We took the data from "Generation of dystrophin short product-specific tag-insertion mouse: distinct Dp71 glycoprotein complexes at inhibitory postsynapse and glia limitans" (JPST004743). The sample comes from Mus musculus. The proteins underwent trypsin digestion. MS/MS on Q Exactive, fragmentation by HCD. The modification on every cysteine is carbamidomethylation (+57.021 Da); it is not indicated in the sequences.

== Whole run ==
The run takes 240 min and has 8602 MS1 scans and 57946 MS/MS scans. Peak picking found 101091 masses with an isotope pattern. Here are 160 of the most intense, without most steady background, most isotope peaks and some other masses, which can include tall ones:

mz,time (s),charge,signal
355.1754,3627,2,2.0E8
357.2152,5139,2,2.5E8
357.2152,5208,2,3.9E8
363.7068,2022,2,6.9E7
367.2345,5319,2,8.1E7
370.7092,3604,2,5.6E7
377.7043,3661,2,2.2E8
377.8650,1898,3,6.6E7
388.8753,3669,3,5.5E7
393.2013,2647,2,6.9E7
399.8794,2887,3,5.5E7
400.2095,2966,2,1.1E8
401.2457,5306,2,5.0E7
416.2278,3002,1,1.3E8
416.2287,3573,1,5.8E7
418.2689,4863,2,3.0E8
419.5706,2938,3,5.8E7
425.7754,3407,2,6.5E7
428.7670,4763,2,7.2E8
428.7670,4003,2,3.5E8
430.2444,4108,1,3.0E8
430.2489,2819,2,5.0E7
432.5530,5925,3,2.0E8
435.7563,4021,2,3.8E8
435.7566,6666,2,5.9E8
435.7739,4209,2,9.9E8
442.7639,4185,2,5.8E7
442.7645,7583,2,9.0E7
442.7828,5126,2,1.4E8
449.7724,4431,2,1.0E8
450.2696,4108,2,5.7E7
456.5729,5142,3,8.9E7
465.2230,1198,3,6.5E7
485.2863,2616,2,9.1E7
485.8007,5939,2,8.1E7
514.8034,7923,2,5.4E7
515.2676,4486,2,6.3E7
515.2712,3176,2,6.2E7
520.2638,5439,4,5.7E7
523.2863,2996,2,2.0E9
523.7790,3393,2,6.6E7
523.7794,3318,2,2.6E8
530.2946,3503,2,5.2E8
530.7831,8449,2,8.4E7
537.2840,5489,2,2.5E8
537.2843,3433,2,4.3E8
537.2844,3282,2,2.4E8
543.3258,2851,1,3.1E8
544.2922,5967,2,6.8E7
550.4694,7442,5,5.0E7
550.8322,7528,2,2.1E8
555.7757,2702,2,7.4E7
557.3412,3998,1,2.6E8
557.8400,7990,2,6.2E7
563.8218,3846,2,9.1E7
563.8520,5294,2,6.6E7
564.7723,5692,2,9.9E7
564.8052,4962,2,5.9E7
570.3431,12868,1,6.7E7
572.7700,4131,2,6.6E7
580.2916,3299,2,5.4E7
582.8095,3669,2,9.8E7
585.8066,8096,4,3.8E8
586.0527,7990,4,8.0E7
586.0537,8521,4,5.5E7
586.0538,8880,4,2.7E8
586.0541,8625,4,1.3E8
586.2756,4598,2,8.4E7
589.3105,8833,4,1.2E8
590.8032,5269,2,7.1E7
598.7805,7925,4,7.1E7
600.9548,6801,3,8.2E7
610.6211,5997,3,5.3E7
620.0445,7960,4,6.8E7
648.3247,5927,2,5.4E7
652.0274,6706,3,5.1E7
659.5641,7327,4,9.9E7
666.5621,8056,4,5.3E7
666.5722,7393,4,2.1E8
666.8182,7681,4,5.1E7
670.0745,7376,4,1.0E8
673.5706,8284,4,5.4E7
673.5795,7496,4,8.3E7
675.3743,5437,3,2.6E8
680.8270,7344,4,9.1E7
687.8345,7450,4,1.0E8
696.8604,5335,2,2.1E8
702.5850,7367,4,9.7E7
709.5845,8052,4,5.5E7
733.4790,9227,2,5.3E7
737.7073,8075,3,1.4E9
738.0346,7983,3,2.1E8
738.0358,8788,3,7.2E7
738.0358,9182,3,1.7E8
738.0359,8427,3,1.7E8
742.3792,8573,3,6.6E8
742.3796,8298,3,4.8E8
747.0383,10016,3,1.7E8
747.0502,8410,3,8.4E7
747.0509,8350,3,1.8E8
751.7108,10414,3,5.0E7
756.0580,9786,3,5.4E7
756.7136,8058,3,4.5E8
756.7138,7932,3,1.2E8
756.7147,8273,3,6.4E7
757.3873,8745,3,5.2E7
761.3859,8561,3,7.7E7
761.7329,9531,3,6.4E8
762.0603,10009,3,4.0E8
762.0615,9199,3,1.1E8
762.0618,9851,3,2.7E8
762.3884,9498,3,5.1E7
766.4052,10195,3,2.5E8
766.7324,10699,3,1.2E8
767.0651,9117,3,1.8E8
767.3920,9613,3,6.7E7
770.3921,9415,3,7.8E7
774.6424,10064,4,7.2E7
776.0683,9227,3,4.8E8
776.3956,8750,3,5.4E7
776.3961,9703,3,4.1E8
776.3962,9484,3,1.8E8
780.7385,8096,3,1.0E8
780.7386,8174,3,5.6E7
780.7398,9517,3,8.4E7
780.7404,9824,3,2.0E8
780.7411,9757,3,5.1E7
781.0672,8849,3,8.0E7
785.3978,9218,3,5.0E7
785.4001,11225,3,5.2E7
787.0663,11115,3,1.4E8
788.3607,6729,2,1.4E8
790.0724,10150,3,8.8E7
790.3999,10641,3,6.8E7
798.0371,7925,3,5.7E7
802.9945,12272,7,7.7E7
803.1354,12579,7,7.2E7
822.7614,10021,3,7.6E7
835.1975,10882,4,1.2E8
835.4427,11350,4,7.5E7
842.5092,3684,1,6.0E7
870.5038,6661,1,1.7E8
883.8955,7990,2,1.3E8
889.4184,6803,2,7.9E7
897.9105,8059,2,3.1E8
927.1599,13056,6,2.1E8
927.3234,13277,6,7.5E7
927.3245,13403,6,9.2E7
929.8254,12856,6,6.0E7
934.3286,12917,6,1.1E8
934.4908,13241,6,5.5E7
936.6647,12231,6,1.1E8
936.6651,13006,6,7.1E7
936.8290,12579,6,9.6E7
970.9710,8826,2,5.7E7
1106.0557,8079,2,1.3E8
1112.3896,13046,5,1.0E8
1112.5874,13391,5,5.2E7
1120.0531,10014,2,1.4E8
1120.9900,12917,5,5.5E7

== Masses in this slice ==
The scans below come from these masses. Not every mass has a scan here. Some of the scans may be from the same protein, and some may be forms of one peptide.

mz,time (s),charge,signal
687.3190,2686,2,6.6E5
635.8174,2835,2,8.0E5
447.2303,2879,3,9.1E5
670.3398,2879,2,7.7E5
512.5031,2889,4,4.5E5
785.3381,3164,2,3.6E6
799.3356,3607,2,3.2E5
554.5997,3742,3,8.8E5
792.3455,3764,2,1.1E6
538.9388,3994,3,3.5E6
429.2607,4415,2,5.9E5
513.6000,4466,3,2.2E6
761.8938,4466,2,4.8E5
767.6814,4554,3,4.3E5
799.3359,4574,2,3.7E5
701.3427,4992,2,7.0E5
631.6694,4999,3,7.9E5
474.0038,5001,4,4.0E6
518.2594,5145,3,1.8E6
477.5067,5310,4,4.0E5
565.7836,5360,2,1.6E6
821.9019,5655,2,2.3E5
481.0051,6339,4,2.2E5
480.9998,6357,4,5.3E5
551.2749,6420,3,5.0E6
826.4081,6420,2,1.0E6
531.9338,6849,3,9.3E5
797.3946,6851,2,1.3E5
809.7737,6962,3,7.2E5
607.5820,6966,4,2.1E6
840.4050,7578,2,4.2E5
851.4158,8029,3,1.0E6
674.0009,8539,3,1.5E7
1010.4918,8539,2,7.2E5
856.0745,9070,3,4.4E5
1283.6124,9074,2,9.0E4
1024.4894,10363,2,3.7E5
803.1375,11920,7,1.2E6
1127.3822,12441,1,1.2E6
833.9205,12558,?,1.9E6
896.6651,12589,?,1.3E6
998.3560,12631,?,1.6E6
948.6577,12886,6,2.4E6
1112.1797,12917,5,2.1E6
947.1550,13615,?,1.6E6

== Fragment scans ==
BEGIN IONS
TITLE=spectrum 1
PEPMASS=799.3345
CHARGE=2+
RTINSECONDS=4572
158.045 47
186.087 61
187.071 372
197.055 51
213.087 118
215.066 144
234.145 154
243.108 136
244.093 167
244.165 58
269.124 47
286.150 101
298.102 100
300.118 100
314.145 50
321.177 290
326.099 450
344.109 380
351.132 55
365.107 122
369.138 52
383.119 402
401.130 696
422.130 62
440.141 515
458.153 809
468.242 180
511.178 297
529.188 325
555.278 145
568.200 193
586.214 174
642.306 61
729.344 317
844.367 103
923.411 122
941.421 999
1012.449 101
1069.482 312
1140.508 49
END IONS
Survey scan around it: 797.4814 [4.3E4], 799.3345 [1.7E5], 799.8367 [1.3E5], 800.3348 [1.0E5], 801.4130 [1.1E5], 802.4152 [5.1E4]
Match: (fo)-EGEGGAGAPDSSSFSSK, very likely, 90%
Protein: Microtubule-associated protein 1A (Map1a, Q9QYR6)
Fragment annotation:
ion	m/z
y2	234.145
y3	321.177
y4	468.242
y5	555.278
y6	642.306
y7	729.344
y8	844.367
y9	941.421
y10	1012.449
y11	1069.482
y12	1140.508
b1	158.045
b2	215.066
b3	344.109
b4	401.130
b5	458.153
b6	529.188
b7	586.214
y9-H2O	923.411
b2-H2O	197.055
b3-H2O	326.099
b4-H2O	383.119
b5-H2O	440.141
b6-H2O	511.178
b7-H2O	568.200
a2	187.071
internal-GGA	186.087
internal-PD	213.087
internal-GGAG	243.108
internal-GEG	244.093
internal-PDS	300.118

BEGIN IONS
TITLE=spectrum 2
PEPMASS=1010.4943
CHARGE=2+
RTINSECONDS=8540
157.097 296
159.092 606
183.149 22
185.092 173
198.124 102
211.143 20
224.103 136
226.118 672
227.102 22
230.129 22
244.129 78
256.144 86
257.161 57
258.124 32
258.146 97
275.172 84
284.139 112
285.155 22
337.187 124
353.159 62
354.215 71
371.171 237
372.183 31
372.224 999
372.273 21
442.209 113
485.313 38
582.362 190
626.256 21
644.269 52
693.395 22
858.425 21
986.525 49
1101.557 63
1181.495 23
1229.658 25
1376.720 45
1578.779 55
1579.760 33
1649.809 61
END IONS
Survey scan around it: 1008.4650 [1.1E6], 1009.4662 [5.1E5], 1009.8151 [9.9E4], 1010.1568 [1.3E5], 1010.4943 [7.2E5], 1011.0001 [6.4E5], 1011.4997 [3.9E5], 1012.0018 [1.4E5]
Match: SPWASDFKDFQEPLPQK, near certain, 99%
Protein: Microtubule-associated protein 1A (Map1a, Q9QYR6)
Fragment annotation:
ion	m/z
y2	275.172
y3	372.224
y4	485.313
y5	582.362
y8	986.525
y9	1101.557
y10	1229.658
y11	1376.720
y13	1578.779
y14	1649.809
b2	185.092
b3	371.171
b4	442.209
b6	644.269
y2-H2O	257.161
y2-NH3	258.146
y3-H2O	354.215
y6-H2O	693.395
b3-H2O	353.159
b6-H2O	626.256
a2	157.097
internal-PL-CO	183.149
internal-PQ-CO	198.124
internal-PL	211.143
internal-PQ	226.118
internal-EP	227.102
internal-WA-CO	230.129
internal-KD	244.129
internal-PW-CO	256.144
internal-WA	258.124
internal-PW	284.139
imm W	159.092

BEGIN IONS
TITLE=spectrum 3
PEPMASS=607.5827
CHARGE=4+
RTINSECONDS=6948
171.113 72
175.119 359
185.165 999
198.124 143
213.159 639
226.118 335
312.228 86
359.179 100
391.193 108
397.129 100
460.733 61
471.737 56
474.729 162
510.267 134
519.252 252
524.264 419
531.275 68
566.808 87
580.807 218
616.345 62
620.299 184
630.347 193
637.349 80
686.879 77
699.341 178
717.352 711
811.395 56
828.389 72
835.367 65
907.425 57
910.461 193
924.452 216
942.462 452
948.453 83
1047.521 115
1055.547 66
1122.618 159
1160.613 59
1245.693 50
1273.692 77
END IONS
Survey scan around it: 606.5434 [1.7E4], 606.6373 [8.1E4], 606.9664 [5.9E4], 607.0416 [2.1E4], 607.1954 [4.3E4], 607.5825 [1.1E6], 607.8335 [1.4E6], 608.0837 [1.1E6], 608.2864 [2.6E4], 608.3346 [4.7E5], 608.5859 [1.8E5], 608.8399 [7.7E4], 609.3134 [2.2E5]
Match: VLVLEDRAPEHIIPQPTQTDR, near certain, 99%
Protein: Microtubule-associated protein 1A (Map1a, Q9QYR6)
Fragment annotation:
ion	m/z
y1	175.119
y3	391.193
y4	519.252
y5	620.299
y6	717.352
y6++	359.179
y8	942.462
y8++	471.737
y9	1055.547
b2	213.159
b3	312.228
b10	1122.618
b12++	686.879
y6-H2O	699.341
y7-NH3	828.389
y8-H2O	924.452
a2	185.165
internal-PQ-CO	198.124
internal-PQ	226.118

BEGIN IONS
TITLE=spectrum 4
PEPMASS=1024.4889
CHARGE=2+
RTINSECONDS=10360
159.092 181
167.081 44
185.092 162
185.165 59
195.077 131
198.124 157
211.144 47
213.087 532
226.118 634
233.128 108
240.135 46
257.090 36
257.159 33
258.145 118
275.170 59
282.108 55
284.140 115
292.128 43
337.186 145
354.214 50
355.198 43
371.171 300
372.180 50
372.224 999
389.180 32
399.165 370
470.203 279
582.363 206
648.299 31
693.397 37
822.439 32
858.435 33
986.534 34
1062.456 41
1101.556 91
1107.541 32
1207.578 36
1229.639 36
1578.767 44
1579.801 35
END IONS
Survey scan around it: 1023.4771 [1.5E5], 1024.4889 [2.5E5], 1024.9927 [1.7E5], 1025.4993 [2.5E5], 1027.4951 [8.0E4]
Relative to scan 2, the neutral mass is about 27.99 Da heavier. Shared peaks include that scan's y2, y3, y5, y8, y9, y10 and y13. Shifted by that mass: that scan's b2 to 213.087, b3 to 399.165, b4 to 470.203.
Match: (fo)-SPWASDFKDFQEPLPQK, very likely, 90%
Protein: Microtubule-associated protein 1A (Map1a, Q9QYR6)
Fragment annotation:
ion	m/z
y2	275.170
y3	372.224
y5	582.363
y8	986.534
y9	1101.556
y10	1229.639
y13	1578.767
b2	213.087
b3	399.165
b4	470.203
b9	1062.456
y2-H2O	257.159
y2-NH3	258.145
y3-H2O	354.214
y3-NH3	355.198
y6-H2O	693.397
y7-NH3	822.439
b2-H2O	195.077
a2	185.092
a3	371.171
internal-PQ-CO	198.124
internal-PL	211.144
internal-PQ	226.118
internal-PW	284.140
imm W	159.092

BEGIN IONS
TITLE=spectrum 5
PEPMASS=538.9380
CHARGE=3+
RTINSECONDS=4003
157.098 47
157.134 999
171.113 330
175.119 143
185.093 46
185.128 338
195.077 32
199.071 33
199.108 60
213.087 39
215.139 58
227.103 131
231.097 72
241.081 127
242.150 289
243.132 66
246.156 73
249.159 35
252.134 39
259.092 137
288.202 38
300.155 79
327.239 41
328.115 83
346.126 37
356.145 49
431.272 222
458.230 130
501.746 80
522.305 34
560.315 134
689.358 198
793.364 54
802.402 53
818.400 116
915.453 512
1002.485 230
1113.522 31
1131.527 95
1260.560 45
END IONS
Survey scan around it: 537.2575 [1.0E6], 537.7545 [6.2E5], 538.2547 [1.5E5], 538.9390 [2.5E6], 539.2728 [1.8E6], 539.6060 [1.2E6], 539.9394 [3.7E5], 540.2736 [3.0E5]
Match: ALGLEESPEEEGKAR, near certain, 99%
Protein: Microtubule-associated protein 1A (Map1a, Q9QYR6)
Fragment annotation:
ion	m/z
y1	175.119
y2	246.156
y4	431.272
y5	560.315
y6	689.358
y7	818.400
y8	915.453
y8++	458.230
y9	1002.485
y9++	501.746
y10	1131.527
y11	1260.560
b2	185.128
b3	242.150
y10-H2O	1113.522
a2	157.134
internal-SP-CO	157.098
internal-LG	171.113
internal-SP	185.093
internal-PE-CO	199.108
internal-LE-CO	215.139
internal-PE	227.103
internal-EE-CO	231.097
internal-EE-H2O	241.081
internal-LE	243.132
internal-EE	259.092
internal-GLE	300.155
internal-EES-H2O	328.115
internal-EES	346.126
internal-PEE	356.145

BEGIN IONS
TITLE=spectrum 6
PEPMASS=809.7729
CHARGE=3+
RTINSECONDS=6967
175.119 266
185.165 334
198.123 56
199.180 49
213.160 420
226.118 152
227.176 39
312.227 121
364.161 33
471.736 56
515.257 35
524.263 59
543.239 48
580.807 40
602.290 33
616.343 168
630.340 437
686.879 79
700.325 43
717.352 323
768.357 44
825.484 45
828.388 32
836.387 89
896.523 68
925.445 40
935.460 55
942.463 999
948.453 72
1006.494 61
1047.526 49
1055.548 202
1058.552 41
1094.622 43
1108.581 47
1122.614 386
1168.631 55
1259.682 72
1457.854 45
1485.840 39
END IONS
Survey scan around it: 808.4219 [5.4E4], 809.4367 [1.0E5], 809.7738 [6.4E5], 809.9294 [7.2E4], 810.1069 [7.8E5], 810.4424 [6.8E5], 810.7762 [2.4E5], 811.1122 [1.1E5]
The same neutral mass as scan 3, in a different charge state and at about the same time. Shared peaks include scan 3's b3, b10, b12++, y1, y6, y8, y8++ and y9.
Match: VLVLEDRAPEHIIPQPTQTDR, near certain, 99%
Protein: Microtubule-associated protein 1A (Map1a, Q9QYR6)
Fragment annotation:
ion	m/z
y1	175.119
y6	717.352
y8	942.463
y8++	471.736
y9	1055.548
y10	1168.631
y18++	1058.552
b2	213.160
b3	312.227
b7	825.484
b8	896.523
b10	1122.614
b11	1259.682
b11++	630.340
b12++	686.879
b13	1485.840
y5-H2O	602.290
y6-NH3	700.325
y7-NH3	828.388
y8-NH3	925.445
a2	185.165
a10	1094.622
a13	1457.854
internal-PQ-CO	198.123
internal-II-CO	199.180
internal-PQ	226.118
internal-II	227.176
internal-PEH	364.161
internal-PTQTD	543.239

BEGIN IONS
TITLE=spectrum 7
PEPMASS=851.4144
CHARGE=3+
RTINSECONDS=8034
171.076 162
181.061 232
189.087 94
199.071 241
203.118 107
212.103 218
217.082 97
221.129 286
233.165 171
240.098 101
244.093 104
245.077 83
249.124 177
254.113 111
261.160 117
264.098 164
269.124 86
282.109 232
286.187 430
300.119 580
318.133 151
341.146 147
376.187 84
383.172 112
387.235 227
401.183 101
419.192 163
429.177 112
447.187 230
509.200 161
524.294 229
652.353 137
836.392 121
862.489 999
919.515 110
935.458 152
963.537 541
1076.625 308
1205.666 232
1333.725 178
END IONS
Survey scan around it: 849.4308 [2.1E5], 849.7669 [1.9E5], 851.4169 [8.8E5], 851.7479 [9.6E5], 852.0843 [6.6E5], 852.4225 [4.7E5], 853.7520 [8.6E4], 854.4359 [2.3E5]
Match: ESTFLDEGPNEQEITPLQHTPR(me), very likely, 90%
Protein: Microtubule-associated protein 1A (Map1a, Q9QYR6)
Fragment annotation:
ion	m/z
y2	286.187
y3	387.235
y4	524.294
y5	652.353
y7	862.489
y8	963.537
y9	1076.625
y10	1205.666
y11	1333.725
b2	217.082
b3	318.133
b2-H2O	199.071
b3-H2O	300.119
b4-H2O	447.187
a2	189.087
internal-PN	212.103
internal-TF-CO	221.129
internal-FL-CO	233.165
internal-NE	244.093
internal-DE	245.077
internal-TF	249.124
internal-FL	261.160
internal-GPN	269.124
internal-PNE	341.146
internal-FLD	376.187

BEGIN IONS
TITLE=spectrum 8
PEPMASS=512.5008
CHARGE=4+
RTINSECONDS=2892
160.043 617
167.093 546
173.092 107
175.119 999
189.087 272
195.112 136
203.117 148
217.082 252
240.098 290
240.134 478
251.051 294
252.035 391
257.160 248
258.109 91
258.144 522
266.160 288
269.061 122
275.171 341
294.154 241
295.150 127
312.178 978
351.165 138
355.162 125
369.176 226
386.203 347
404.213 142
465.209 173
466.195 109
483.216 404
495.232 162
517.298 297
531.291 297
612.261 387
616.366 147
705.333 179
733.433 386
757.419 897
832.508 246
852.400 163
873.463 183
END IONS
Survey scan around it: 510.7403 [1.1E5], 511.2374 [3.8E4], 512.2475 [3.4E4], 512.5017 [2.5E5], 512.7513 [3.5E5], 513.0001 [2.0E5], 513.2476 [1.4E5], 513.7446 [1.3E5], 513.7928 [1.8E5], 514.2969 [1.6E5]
Match: EQKDEASEEKEQVLEQK, near certain, 99%
Protein: Microtubule-associated protein 1A (Map1a, Q9QYR6)
Fragment annotation:
ion	m/z
y2	275.171
y3	404.213
y4	517.298
y5	616.366
y7	873.463
b2	258.109
b3	386.203
y2-H2O	257.160
y2-NH3	258.144
b2-H2O	240.098
b3-NH3	369.176
b4-H2O	483.216
b5-H2O	612.261

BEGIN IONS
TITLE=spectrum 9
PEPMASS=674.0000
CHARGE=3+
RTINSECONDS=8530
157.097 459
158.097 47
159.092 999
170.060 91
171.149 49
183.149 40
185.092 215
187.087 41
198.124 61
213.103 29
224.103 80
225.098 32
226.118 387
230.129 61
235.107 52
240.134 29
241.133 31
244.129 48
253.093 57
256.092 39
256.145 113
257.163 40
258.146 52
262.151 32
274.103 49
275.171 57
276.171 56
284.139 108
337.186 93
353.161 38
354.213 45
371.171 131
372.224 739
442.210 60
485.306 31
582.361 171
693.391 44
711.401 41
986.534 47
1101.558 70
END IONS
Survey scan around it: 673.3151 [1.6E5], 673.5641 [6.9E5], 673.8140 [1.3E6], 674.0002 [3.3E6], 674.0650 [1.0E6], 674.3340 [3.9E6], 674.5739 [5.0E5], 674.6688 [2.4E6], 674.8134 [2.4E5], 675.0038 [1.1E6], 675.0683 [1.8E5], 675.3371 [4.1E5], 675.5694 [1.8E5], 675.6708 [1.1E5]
Same neutral mass as scan 2, in a different charge state and at about the same time. The peaks in common include scan 2's b3, b4, y2, y3, y4, y5, y8 and y9.
Match: SPWASDFKDFQEPLPQK, near certain, 99%
Protein: Microtubule-associated protein 1A (Map1a, Q9QYR6)
Fragment annotation:
ion	m/z
y2	275.171
y3	372.224
y4	485.306
y5	582.361
y6	711.401
y8	986.534
y9	1101.558
b2	185.092
b3	371.171
b4	442.210
y2-H2O	257.163
y2-NH3	258.146
y3-H2O	354.213
y6-H2O	693.391
b3-H2O	353.161
a2	157.097
internal-PQ-CO	198.124
internal-PQ	226.118
internal-KD	244.129
internal-ASD-H2O	256.092
internal-PW-CO	256.145
internal-ASD	274.103
internal-FK	276.171
internal-PW	284.139
imm W	159.092

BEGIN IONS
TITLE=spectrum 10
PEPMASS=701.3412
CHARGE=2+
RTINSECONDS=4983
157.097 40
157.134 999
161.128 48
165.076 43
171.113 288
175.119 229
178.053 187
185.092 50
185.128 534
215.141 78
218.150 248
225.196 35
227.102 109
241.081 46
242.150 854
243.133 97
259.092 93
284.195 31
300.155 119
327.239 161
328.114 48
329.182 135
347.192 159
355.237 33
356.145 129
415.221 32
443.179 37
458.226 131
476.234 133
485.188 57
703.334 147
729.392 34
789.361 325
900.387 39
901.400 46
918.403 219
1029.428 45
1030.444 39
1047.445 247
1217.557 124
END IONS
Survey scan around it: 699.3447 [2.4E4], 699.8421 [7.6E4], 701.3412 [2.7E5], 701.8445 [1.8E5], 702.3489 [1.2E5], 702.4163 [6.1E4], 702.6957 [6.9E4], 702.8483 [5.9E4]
Match: no confident match

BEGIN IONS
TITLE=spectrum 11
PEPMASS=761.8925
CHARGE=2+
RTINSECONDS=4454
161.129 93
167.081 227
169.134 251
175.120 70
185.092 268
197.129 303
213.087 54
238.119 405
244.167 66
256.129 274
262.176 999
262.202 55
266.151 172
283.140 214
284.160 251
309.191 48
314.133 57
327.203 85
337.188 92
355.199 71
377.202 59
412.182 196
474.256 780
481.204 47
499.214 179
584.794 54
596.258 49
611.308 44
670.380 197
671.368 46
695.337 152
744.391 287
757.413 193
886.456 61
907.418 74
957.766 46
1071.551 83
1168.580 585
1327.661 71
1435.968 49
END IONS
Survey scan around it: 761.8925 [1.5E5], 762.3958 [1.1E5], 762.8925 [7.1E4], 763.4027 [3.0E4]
Match: unidentified

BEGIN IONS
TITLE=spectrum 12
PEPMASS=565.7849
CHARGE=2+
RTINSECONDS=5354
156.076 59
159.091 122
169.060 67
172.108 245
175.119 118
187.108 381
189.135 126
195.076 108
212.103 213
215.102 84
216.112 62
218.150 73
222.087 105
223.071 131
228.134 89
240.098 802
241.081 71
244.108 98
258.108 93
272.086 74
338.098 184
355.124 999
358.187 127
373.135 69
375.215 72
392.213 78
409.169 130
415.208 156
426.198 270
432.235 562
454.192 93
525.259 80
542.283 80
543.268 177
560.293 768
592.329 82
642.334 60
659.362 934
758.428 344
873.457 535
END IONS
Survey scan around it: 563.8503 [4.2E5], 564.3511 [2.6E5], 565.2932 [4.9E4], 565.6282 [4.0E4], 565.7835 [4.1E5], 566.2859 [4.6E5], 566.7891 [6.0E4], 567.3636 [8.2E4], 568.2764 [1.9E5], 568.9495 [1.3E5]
Match: EQDVVQGWR(me), very likely, 90%
Protein: Microtubule-associated protein 1A (Map1a, Q9QYR6)
Fragment annotation:
ion	m/z
y1	189.135
y2	375.215
y3	432.235
y4	560.293
y5	659.362
y6	758.428
y7	873.457
b2	258.108
b3	373.135
y1-NH3	172.108
y2-NH3	358.187
y3-NH3	415.208
y4-H2O	542.283
y4-NH3	543.268
y5-NH3	642.334
b2-H2O	240.098
b2-NH3	241.081
b3-H2O	355.124
b4-H2O	454.192
internal-DV-CO	187.108
internal-DV	215.102
internal-GW-CO	216.112
internal-VQ	228.134
internal-GW	244.108
imm W	159.091

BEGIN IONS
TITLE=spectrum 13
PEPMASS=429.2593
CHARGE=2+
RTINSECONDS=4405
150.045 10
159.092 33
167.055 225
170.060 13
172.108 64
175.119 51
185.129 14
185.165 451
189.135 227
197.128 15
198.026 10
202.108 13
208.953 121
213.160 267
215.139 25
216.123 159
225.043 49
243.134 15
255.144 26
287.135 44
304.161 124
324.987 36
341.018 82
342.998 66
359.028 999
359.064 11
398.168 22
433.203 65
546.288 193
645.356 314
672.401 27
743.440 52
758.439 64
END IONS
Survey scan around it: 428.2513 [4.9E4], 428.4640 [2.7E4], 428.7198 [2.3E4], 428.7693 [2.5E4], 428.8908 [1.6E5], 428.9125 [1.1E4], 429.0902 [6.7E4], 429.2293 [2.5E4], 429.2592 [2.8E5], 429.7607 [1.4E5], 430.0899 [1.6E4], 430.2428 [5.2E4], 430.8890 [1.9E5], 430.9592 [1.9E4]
Match: VLVLEDR(me), likely, 75%; or VLVLED(me)R, long shot, 15%
Protein: Microtubule-associated protein 1A (Map1a, Q9QYR6)
Fragment annotation (first sequence):
ion	m/z
y1	189.135
y2	304.161
y3	433.203
y4	546.288
y5	645.356
y6	758.439
b2	213.160
y1-NH3	172.108
y2-NH3	287.135
a2	185.165
internal-LE-CO	215.139
internal-LE	243.134

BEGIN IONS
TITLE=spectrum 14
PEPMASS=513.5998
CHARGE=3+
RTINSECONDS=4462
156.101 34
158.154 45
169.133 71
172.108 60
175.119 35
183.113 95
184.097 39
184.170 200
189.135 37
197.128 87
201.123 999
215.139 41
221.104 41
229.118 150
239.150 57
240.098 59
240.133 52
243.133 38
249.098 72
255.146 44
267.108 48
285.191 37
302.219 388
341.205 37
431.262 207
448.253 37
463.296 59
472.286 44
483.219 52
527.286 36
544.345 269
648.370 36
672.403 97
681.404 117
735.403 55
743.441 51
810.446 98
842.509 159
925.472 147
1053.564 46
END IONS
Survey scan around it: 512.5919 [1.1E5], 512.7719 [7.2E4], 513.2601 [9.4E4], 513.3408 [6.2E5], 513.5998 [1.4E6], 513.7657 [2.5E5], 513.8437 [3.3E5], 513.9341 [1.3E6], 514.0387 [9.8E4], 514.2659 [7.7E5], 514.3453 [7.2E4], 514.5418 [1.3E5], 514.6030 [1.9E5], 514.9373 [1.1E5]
Match: DLEQKDEHLELR(me), very likely, 90%
Protein: Microtubule-associated protein 1A (Map1a, Q9QYR6)
Fragment annotation:
ion	m/z
y1	189.135
y2	302.219
y3	431.262
y4	544.345
y5	681.404
y5++	341.205
y6	810.446
y7	925.472
y8	1053.564
y8++	527.286
b2	229.118
y1-NH3	172.108
y2-NH3	285.191
a2	201.123
internal-LE-CO	215.139
internal-LE	243.133
internal-EH-H2O	249.098
internal-EH	267.108

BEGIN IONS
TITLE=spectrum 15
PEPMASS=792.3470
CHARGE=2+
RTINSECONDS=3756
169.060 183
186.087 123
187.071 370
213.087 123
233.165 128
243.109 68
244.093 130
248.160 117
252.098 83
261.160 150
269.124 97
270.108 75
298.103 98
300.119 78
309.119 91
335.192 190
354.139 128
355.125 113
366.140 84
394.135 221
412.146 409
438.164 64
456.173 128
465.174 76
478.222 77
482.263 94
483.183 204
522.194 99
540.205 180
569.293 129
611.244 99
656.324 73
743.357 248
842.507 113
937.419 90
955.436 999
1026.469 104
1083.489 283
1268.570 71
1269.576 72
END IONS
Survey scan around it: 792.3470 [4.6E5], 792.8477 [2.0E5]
Match: no peptide assigned

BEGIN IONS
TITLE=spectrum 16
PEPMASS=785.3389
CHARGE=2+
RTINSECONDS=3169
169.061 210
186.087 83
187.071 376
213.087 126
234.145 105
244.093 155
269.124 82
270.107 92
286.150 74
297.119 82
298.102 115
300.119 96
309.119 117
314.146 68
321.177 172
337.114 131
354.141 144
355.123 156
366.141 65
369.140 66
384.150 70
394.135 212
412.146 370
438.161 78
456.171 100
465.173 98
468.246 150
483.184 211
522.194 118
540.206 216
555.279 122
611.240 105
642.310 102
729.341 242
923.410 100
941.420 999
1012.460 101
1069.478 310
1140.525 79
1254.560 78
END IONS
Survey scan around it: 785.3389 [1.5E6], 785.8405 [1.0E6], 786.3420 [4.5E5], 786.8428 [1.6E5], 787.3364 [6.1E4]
Relative to scan 1, this peptide measures about 27.99 Da lighter. Shared peaks include that scan's y4, y5, y6, y7, y9, y10, y11 and y12. Moved by the same mass: scan 1's b2 to 187.071.
Match: EGEGGAGAPDSSSFSSK, near certain, 99%
Protein: Microtubule-associated protein 1A (Map1a, Q9QYR6)
Fragment annotation:
ion	m/z
y2	234.145
y3	321.177
y4	468.246
y5	555.279
y6	642.310
y7	729.341
y9	941.420
y10	1012.460
y11	1069.478
y12	1140.525
y14	1254.560
b2	187.071
y9-H2O	923.410
b2-H2O	169.061
b3-H2O	298.102
b4-H2O	355.123
b5-H2O	412.146
b6-H2O	483.184
b7-H2O	540.206
b8-H2O	611.240
internal-GGA	186.087
internal-PD	213.087
internal-GEG	244.093
internal-PDS	300.119

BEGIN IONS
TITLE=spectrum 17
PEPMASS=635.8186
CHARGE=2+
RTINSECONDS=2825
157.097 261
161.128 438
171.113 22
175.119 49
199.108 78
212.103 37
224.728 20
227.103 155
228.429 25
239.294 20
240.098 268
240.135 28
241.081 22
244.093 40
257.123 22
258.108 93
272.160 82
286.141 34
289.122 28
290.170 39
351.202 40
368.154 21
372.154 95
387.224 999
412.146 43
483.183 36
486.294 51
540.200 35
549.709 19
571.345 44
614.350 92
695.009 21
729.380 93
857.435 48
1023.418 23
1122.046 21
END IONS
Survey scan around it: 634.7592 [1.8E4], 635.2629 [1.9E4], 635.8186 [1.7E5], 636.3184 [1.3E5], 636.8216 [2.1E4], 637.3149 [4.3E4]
Match: GVEQQDGAVPE(me)K, likely, 80%; or GVEQQDGAVPEK(me), long shot, 10%
Protein: Microtubule-associated protein 1A (Map1a, Q9QYR6)
Fragment annotation (first sequence):
ion	m/z
y2	290.170
y3	387.224
y4	486.294
y6	614.350
y7	729.380
y8	857.435
b2	157.097
b3	286.141
y2-H2O	272.160
internal-AV	171.113
internal-EQ-H2O	240.098
internal-QD	244.093
internal-QQ	257.123
internal-EQ	258.108
internal-QQD	372.154

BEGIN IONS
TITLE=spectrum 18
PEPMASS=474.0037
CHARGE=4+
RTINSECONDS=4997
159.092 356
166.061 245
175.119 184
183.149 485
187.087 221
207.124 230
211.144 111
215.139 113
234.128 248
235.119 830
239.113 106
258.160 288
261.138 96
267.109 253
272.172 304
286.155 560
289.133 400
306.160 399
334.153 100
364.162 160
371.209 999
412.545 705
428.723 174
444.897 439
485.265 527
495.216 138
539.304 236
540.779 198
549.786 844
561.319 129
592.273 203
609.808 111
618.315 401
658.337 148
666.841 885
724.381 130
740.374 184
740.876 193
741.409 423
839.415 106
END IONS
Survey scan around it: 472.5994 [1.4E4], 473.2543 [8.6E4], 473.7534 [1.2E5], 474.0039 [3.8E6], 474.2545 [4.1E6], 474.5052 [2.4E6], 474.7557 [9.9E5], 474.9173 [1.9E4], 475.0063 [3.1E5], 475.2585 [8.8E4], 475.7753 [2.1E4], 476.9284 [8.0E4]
Match: KVWFPHELDGQGARPR, near certain, 99%
Protein: Microtubule-associated protein 1A (Map1a, Q9QYR6)
Fragment annotation:
ion	m/z
y1	175.119
y2	272.172
y7	741.409
y7++	371.209
y8++	428.723
y9++	485.265
y10++	549.786
y11++	618.315
y11+++	412.545
y12++	666.841
y12+++	444.897
y13++	740.374
b4	561.319
y5-NH3	539.304
y7-NH3	724.381
y8-NH3	839.415
y10-H2O++	540.779
y11-NH3++	609.808
b2-NH3	211.144
internal-PH-CO	207.124
internal-PH	235.119
internal-HE-CO	239.113
internal-VW-CO	258.160
internal-HE	267.109
internal-VW	286.155
internal-WF-CO	306.160
internal-WF	334.153
internal-PHE	364.162
internal-HELD	495.216
internal-PHELD	592.273
imm W	159.092
y13++ 13C	740.876

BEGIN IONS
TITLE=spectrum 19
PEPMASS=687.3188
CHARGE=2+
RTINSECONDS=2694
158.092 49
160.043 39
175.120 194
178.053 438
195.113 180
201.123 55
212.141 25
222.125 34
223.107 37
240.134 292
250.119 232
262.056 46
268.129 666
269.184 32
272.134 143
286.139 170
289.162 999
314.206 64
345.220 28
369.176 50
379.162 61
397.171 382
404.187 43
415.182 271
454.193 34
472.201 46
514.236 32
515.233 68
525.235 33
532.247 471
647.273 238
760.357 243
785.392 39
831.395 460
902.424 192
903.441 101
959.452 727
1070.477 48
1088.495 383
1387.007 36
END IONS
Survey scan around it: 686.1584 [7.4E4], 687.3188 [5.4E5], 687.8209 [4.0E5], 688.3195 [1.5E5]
Match: (fo)-EKEGAALDQDNR, very likely, 85%; or none of these, long shot, 15%
Protein: Microtubule-associated protein 1A (Map1a, Q9QYR6)
Fragment annotation:
ion	m/z
y1	175.120
y2	289.162
y3	404.187
y4	532.247
y5	647.273
y6	760.357
y7	831.395
y8	902.424
y9	959.452
y10	1088.495
b2	286.139
b3	415.182
b4	472.201
y1-NH3	158.092
y2-NH3	272.134
y4-H2O	514.236
y10-H2O	1070.477
b2-H2O	268.129
b3-H2O	397.171
b4-H2O	454.193
b5-H2O	525.235

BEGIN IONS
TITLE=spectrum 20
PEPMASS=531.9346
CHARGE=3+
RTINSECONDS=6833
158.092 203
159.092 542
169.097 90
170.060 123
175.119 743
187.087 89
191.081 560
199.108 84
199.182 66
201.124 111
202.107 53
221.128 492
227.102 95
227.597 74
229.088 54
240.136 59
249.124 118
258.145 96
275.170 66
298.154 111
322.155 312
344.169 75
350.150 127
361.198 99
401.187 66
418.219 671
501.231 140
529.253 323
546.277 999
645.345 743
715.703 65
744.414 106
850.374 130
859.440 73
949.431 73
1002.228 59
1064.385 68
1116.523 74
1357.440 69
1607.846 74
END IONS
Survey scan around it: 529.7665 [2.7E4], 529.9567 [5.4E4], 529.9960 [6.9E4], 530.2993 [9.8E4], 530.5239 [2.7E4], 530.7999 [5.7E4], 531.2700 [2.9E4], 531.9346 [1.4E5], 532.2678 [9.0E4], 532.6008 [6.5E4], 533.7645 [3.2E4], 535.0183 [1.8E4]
Match: YWKEQDVVQGWR, near certain, 99%
Protein: Microtubule-associated protein 1A (Map1a, Q9QYR6)
Fragment annotation:
ion	m/z
y1	175.119
y2	361.198
y3	418.219
y4	546.277
y5	645.345
y6	744.414
y7	859.440
b2	350.150
b6	850.374
b7	949.431
y1-NH3	158.092
y2-NH3	344.169
y4-NH3	529.253
a2	322.155
internal-KE-H2O	240.136
internal-KE	258.145
internal-KEQD	501.231
imm W	159.092

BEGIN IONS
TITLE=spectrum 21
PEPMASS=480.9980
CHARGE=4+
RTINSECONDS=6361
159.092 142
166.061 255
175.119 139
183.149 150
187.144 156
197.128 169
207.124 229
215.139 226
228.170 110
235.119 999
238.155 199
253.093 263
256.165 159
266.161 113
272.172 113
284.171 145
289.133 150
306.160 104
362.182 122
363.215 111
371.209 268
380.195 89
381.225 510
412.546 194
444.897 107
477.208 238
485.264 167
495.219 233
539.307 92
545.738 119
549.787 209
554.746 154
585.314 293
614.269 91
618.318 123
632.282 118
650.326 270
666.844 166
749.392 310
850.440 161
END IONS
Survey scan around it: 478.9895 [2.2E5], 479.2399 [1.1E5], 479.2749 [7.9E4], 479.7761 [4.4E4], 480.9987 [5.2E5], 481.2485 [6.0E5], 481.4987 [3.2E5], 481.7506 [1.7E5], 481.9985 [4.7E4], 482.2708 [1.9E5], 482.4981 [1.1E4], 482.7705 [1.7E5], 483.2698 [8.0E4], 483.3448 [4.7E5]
Compared with scan 18, this peptide measures about 27.98 Da heavier. Recurring here: that scan's y2, y7++, y9++, y10++, y11++, y11+++, y12++ and y12+++.
Match: (fo)-KVWFPHELDGQGARPR, likely, 70%; or none of these, long shot, 30%
Protein: Microtubule-associated protein 1A (Map1a, Q9QYR6), if the peptide is right
Fragment annotation:
ion	m/z
y1	175.119
y2	272.172
y7++	371.209
y9++	485.264
y10++	549.787
y11++	618.318
y11+++	412.546
y12++	666.844
y12+++	444.897
b2	256.165
y5-NH3	539.307
b2-H2O	238.155
a2	228.170
internal-HEL-H2O	362.182
internal-HEL	380.195
internal-HELD	495.219
imm W	159.092

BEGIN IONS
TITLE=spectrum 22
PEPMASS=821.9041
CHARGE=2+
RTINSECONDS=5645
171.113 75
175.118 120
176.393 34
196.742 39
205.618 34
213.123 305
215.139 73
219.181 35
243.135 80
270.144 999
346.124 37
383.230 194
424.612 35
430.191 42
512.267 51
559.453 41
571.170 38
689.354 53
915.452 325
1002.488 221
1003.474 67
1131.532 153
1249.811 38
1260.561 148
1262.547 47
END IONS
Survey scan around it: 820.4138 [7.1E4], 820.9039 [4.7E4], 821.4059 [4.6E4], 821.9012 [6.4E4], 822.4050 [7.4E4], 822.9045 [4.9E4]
Compared with scan 5, this peptide measures about 28.00 Da heavier. Shared peaks include scan 5's y1, y6, y8, y9, y10 and y11. Moved by the same mass: that scan's b2 to 213.123, b3 to 270.144.
Match: (fo)-ALGLEESPEEEGKAR, very likely, 90%
Protein: Microtubule-associated protein 1A (Map1a, Q9QYR6)
Fragment annotation:
ion	m/z
y1	175.118
y6	689.354
y8	915.452
y9	1002.488
y10	1131.532
y11	1260.561
b2	213.123
b3	270.144
b4	383.230
b5	512.267
internal-LG	171.113
internal-LE-CO	215.139
internal-LE	243.135
internal-EES	346.124

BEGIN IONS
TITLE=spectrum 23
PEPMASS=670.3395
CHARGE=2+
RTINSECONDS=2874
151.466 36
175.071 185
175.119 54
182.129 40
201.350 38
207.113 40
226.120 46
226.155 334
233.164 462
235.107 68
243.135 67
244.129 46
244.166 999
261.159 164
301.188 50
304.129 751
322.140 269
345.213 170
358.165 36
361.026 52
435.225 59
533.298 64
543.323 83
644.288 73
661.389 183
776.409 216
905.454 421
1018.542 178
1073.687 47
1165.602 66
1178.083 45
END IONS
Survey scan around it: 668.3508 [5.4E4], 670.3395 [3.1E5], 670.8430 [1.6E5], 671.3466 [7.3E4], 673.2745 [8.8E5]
Match: SSFLEDKSTTPK, near certain, 99%
Protein: Microtubule-associated protein 1A (Map1a, Q9QYR6)
Fragment annotation:
ion	m/z
y2	244.166
y3	345.213
y5	533.298
y6	661.389
y7	776.409
y8	905.454
y9	1018.542
y10	1165.602
b2	175.071
b3	322.140
b4	435.225
y2-H2O	226.155
b3-H2O	304.129
internal-SF-CO	207.113
internal-FL-CO	233.164
internal-SF	235.107
internal-LE	243.135
internal-DK	244.129
internal-FL	261.159

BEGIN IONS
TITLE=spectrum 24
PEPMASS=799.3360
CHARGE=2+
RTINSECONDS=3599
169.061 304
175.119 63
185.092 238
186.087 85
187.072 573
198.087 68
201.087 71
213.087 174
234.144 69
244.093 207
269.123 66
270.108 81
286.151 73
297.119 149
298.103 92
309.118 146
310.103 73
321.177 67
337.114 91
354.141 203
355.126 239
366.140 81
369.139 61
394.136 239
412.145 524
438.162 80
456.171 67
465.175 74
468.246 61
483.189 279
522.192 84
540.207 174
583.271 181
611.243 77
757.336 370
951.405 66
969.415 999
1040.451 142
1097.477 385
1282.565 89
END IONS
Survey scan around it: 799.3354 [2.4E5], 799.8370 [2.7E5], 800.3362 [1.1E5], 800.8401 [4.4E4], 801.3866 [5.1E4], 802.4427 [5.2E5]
The same precursor as scan 1, but 16 min earlier. A modification may sit on another residue here, which would move the fragments between the two sites. The peaks in common include that scan's y2, y3 and y4.
Match: EGEGGAGAPDSSS(fo)FSSK, likely, 80%; or none of these, long shot, 20%
Protein: Microtubule-associated protein 1A (Map1a, Q9QYR6), if the peptide is right
Fragment annotation:
ion	m/z
y2	234.144
y3	321.177
y4	468.246
y5	583.271
y7	757.336
y9	969.415
y10	1040.451
y11	1097.477
y14	1282.565
b2	187.072
y9-H2O	951.405
b2-H2O	169.061
b3-H2O	298.103
b4-H2O	355.126
b5-H2O	412.145
b6-H2O	483.189
b7-H2O	540.207
b8-H2O	611.243
internal-PD-CO	185.092
internal-GGA	186.087
internal-PD	213.087
internal-GEG	244.093

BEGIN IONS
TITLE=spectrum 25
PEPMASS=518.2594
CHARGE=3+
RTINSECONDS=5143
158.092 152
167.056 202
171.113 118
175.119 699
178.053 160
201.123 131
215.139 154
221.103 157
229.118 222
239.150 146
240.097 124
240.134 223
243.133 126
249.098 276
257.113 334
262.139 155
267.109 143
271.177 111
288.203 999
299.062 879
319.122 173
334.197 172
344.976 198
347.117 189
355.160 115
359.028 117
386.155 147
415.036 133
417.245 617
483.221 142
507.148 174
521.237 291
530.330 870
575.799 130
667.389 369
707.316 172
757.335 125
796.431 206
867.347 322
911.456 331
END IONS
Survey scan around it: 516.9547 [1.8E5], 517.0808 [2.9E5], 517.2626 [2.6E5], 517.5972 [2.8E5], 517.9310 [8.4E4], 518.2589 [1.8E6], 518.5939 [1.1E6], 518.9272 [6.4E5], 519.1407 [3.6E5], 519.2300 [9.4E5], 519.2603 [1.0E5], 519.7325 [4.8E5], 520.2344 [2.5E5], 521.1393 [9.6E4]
Match: (fo)-DLEQKDEHLELR, very likely, 90%
Protein: Microtubule-associated protein 1A (Map1a, Q9QYR6)
Fragment annotation:
ion	m/z
y1	175.119
y2	288.203
y3	417.245
y4	530.330
y5	667.389
y5++	334.197
y6	796.431
y7	911.456
b2	257.113
b3	386.155
b6	757.335
y1-NH3	158.092
y2-NH3	271.177
y9-NH3++	575.799
a2	229.118
internal-LE-CO	215.139
internal-LE	243.133
internal-EH-H2O	249.098
internal-EH	267.109

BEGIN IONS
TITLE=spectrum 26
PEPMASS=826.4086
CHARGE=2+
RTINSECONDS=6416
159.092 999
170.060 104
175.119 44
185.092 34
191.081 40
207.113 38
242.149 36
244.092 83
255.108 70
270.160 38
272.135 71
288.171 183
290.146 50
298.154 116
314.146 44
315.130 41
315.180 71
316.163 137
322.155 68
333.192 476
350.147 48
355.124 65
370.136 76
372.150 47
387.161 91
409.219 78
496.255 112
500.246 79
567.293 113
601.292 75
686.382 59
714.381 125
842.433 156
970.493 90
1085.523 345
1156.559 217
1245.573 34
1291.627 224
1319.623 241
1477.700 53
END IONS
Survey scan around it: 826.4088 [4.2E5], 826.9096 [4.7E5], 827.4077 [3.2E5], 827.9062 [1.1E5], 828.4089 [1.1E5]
Match: DRDITLQQDAYWK, near certain, 99%
Protein: Microtubule-associated protein 1A (Map1a, Q9QYR6)
Fragment annotation:
ion	m/z
y2	333.192
y3	496.255
y4	567.293
b2	272.135
b3	387.161
b4	500.246
b5	601.292
b6	714.381
b7	842.433
b8	970.493
b9	1085.523
b10	1156.559
b11	1319.623
y2-H2O	315.180
y2-NH3	316.163
b2-NH3	255.108
b3-NH3	370.136
a6	686.382
a11	1291.627
internal-LQ	242.149
internal-QD	244.092
internal-QDA	315.130
internal-YW-CO	322.155
internal-YW	350.147
internal-QQD	372.150
imm W	159.092

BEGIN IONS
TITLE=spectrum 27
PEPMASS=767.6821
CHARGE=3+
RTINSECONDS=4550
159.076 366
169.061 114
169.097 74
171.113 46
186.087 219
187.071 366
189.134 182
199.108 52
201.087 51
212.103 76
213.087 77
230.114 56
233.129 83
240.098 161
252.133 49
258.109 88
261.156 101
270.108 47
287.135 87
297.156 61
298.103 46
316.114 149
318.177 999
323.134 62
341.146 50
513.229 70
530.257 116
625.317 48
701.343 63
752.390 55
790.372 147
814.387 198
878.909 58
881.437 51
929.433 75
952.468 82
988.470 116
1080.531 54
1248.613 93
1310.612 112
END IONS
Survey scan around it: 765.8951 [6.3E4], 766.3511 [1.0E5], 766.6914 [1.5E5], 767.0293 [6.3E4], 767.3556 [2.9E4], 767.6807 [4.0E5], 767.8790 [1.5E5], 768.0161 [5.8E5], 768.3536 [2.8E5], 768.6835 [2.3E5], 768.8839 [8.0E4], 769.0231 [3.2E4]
Match: DAEQTEPEQREPTPYPDER(me), very likely, 85%; or none of these, long shot, 15%
Protein: Microtubule-associated protein 1A (Map1a, Q9QYR6)
Fragment annotation:
ion	m/z
y1	189.134
y2	318.177
y4	530.257
y6	790.372
y8	988.470
y11++	701.343
y13++	814.387
y14++	878.909
y15++	929.433
b2	187.071
b3	316.114
y4-NH3	513.229
b2-H2O	169.061
b3-H2O	298.103
a2	159.076
internal-PT-CO	171.113
internal-PT	199.108
internal-AE	201.087
internal-QT-H2O	212.103
internal-PD	213.087
internal-QT	230.114
internal-EQ-H2O	240.098
internal-EQ	258.109

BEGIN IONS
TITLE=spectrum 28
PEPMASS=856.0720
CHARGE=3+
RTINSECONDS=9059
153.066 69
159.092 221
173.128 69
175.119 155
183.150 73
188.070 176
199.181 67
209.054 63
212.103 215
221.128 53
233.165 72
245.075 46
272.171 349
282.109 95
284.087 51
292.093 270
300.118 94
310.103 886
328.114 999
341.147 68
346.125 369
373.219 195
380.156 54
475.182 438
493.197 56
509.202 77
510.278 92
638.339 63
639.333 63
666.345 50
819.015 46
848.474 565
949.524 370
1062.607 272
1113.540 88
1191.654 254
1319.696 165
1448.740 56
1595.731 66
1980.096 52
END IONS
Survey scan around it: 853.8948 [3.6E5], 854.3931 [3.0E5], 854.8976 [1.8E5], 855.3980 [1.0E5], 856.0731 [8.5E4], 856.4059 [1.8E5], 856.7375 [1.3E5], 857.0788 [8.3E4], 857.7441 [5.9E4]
Match: (fo)-ESTFLDEGPNEQEITPLQHTPR, very likely, 85%; or none of these, long shot, 15%
Protein: Microtubule-associated protein 1A (Map1a, Q9QYR6)
Fragment annotation:
ion	m/z
y1	175.119
y2	272.171
y3	373.219
y4	510.278
y5	638.339
y7	848.474
y8	949.524
y9	1062.607
y10	1191.654
y11	1319.696
y12	1448.740
b2	245.075
b3	346.125
b4	493.197
b3-H2O	328.114
b4-H2O	475.182
internal-PN	212.103
internal-PNE	341.147

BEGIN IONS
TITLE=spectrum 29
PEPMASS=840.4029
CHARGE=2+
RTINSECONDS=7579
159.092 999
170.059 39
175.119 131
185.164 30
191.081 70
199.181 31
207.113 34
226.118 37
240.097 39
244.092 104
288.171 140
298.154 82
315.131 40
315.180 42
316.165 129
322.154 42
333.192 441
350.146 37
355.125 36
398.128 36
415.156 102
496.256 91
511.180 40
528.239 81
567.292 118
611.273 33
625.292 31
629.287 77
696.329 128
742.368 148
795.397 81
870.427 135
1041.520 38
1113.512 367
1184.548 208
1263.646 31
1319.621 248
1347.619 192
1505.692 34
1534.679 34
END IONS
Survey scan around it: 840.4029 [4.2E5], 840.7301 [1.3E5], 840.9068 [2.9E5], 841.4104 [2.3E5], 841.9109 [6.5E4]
Against scan 26, the neutral mass is about 27.99 Da heavier. The peaks in common include scan 26's y2, y3 and y4. Shifted by that mass: that scan's b3 to 415.156, b4 to 528.239, b5 to 629.287, b6 to 742.368, b7 to 870.427.
Match: (fo)-DRDITLQQDAYWK, very likely, 85%; or none of these, long shot, 15%
Protein: Microtubule-associated protein 1A (Map1a, Q9QYR6)
Fragment annotation:
ion	m/z
y2	333.192
y3	496.256
y4	567.292
b3	415.156
b4	528.239
b5	629.287
b6	742.368
b7	870.427
b9	1113.512
b10	1184.548
b11	1347.619
y2-H2O	315.180
y2-NH3	316.165
b3-NH3	398.128
b5-H2O	611.273
a11	1319.621
internal-QD	244.092
internal-QDA	315.131
internal-YW-CO	322.154
internal-YW	350.146
imm W	159.092

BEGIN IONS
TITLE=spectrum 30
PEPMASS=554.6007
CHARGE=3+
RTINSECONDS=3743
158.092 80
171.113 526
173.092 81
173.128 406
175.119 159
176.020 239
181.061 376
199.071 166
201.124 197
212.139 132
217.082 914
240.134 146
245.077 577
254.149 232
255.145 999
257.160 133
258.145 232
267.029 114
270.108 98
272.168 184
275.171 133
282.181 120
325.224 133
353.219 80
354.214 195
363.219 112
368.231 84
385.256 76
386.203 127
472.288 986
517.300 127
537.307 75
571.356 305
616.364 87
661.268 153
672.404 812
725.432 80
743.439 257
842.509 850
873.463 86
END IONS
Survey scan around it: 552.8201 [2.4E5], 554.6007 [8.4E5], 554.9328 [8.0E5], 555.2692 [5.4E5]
Against scan 8, the neutral mass is about 385.19 Da lighter. The peaks in common include that scan's y2, y4, y5 and y7.
Match: DEASEEKEQVLEQK, very likely, 90%
Protein: Microtubule-associated protein 1A (Map1a, Q9QYR6)
Fragment annotation:
ion	m/z
y2	275.171
y4	517.300
y5	616.364
y7	873.463
b2	245.077
y2-H2O	257.160
y2-NH3	258.145
y3-H2O	386.203
a2	217.082

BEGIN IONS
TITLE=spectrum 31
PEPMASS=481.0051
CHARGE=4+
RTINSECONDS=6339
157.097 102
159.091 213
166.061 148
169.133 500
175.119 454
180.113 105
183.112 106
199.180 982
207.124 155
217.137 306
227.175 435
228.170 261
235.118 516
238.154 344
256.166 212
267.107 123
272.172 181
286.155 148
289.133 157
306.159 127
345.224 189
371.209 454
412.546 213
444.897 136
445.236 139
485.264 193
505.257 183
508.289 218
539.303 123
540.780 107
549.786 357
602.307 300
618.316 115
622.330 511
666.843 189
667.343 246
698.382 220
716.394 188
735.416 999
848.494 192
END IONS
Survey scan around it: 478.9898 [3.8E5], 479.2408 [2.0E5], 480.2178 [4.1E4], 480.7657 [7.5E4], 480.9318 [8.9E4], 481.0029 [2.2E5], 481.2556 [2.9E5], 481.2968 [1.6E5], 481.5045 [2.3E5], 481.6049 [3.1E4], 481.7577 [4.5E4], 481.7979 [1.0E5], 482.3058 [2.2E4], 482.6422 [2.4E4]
Relative to scan 18, this peptide measures about 28.01 Da heavier. Shared peaks include that scan's y2, y7++, y9++, y10++, y11++, y11+++, y12++ and y12+++.
Match: (fo)-KVWFPHELDGQGARPR, very likely, 90%
Protein: Microtubule-associated protein 1A (Map1a, Q9QYR6)
Fragment annotation:
ion	m/z
y1	175.119
y2	272.172
y7++	371.209
y8+++	286.155
y9++	485.264
y10++	549.786
y11++	618.316
y11+++	412.546
y12++	666.843
y12+++	444.897
b1	157.097
b2	256.166
y5-NH3	539.303
y10-H2O++	540.780
b2-H2O	238.154
a2	228.170
imm W	159.091
y12+++ 13C	445.236
y12++ 13C	667.343

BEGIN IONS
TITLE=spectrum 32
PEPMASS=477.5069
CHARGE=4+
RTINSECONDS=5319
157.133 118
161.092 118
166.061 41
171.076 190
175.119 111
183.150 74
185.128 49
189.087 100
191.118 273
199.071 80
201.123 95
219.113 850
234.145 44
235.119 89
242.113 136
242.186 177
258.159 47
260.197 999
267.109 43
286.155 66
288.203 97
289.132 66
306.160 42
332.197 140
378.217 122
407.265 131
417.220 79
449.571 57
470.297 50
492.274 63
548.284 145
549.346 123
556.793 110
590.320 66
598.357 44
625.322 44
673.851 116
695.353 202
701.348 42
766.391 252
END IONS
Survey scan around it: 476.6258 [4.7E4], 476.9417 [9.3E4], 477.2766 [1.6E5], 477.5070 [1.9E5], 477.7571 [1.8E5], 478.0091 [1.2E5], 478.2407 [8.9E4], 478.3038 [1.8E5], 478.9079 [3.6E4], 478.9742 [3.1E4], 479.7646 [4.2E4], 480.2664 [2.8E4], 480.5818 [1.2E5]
Match: KVWFPHELDGQGAR(me)PR, long shot, 35%; or none of these, likely, 65%
Protein: Microtubule-associated protein 1A (Map1a, Q9QYR6), if the peptide is right
Fragment annotation:
ion	m/z
y1	175.119
y7++	378.217
y9++	492.274
y10++	556.793
y11++	625.322
y11+++	417.220
y12++	673.851
y12+++	449.571
y10-NH3++	548.284

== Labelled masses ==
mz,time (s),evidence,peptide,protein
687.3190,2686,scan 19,(fo)-EKEGAALDQDNR,Map1a
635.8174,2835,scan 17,GVEQQDGAVPE(me)K (site uncertain),Map1a
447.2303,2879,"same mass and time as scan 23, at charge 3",SSFLEDKSTTPK,Map1a
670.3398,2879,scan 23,SSFLEDKSTTPK,Map1a
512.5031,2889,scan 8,EQKDEASEEKEQVLEQK,Map1a
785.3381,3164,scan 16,EGEGGAGAPDSSSFSSK,Map1a
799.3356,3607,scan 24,EGEGGAGAPDSSS(fo)FSSK (uncertain),"Map1a, if the peptide is right"
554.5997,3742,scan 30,DEASEEKEQVLEQK,Map1a
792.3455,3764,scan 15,not assigned,-
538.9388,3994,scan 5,ALGLEESPEEEGKAR,Map1a
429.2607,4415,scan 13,VLVLEDR(me) (site uncertain),Map1a
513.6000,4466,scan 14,DLEQKDEHLELR(me),Map1a
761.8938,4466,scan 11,not assigned,-
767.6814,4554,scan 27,DAEQTEPEQREPTPYPDER(me),Map1a
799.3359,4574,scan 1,(fo)-EGEGGAGAPDSSSFSSK,Map1a
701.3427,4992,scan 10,not assigned,-
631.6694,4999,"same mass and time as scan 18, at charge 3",KVWFPHELDGQGARPR,Map1a
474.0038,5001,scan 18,KVWFPHELDGQGARPR,Map1a
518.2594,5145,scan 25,(fo)-DLEQKDEHLELR,Map1a
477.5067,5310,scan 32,KVWFPHELDGQGAR(me)PR (only a guess),"Map1a, if the peptide is right"
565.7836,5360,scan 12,EQDVVQGWR(me),Map1a
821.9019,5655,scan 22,(fo)-ALGLEESPEEEGKAR,Map1a
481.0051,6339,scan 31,(fo)-KVWFPHELDGQGARPR,Map1a
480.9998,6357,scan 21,(fo)-KVWFPHELDGQGARPR (uncertain),"Map1a, if the peptide is right"
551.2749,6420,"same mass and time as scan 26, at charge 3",DRDITLQQDAYWK,Map1a
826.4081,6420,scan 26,DRDITLQQDAYWK,Map1a
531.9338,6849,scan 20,YWKEQDVVQGWR,Map1a
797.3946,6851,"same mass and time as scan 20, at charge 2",YWKEQDVVQGWR,Map1a
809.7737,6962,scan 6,VLVLEDRAPEHIIPQPTQTDR,Map1a
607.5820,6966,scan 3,VLVLEDRAPEHIIPQPTQTDR,Map1a
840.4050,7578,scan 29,(fo)-DRDITLQQDAYWK,Map1a
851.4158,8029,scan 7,ESTFLDEGPNEQEITPLQHTPR(me),Map1a
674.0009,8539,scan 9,SPWASDFKDFQEPLPQK,Map1a
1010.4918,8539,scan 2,SPWASDFKDFQEPLPQK,Map1a
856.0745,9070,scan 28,(fo)-ESTFLDEGPNEQEITPLQHTPR,Map1a
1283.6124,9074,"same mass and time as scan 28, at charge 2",(fo)-ESTFLDEGPNEQEITPLQHTPR,Map1a
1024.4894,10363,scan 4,(fo)-SPWASDFKDFQEPLPQK,Map1a
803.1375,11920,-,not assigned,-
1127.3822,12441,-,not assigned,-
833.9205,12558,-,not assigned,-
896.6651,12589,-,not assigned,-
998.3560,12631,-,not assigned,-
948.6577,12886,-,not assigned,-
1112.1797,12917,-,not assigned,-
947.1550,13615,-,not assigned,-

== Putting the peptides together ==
- Scans 1, 2, 3, 4, 5, 6, 7, 8, 9, 12, 13, 14, 16, 17, 18, 19, 20, 22, 23, 25, 26, 27, 28, 29, 30 and 31: 17 peptides of Microtubule-associated protein 1A (Map1a, Q9QYR6). These scans cover residues 1458-1469, 1479-1499, 1510-1526, 1531-1542, 1561-1572, 1586-1597, 1600-1614, 1620-1631, 1658-1670, 1677-1692, 1698-1736, 1888-1904 and 1916-1934 of its 2776 residues. Scans 21, 24 and 32 may belong here too.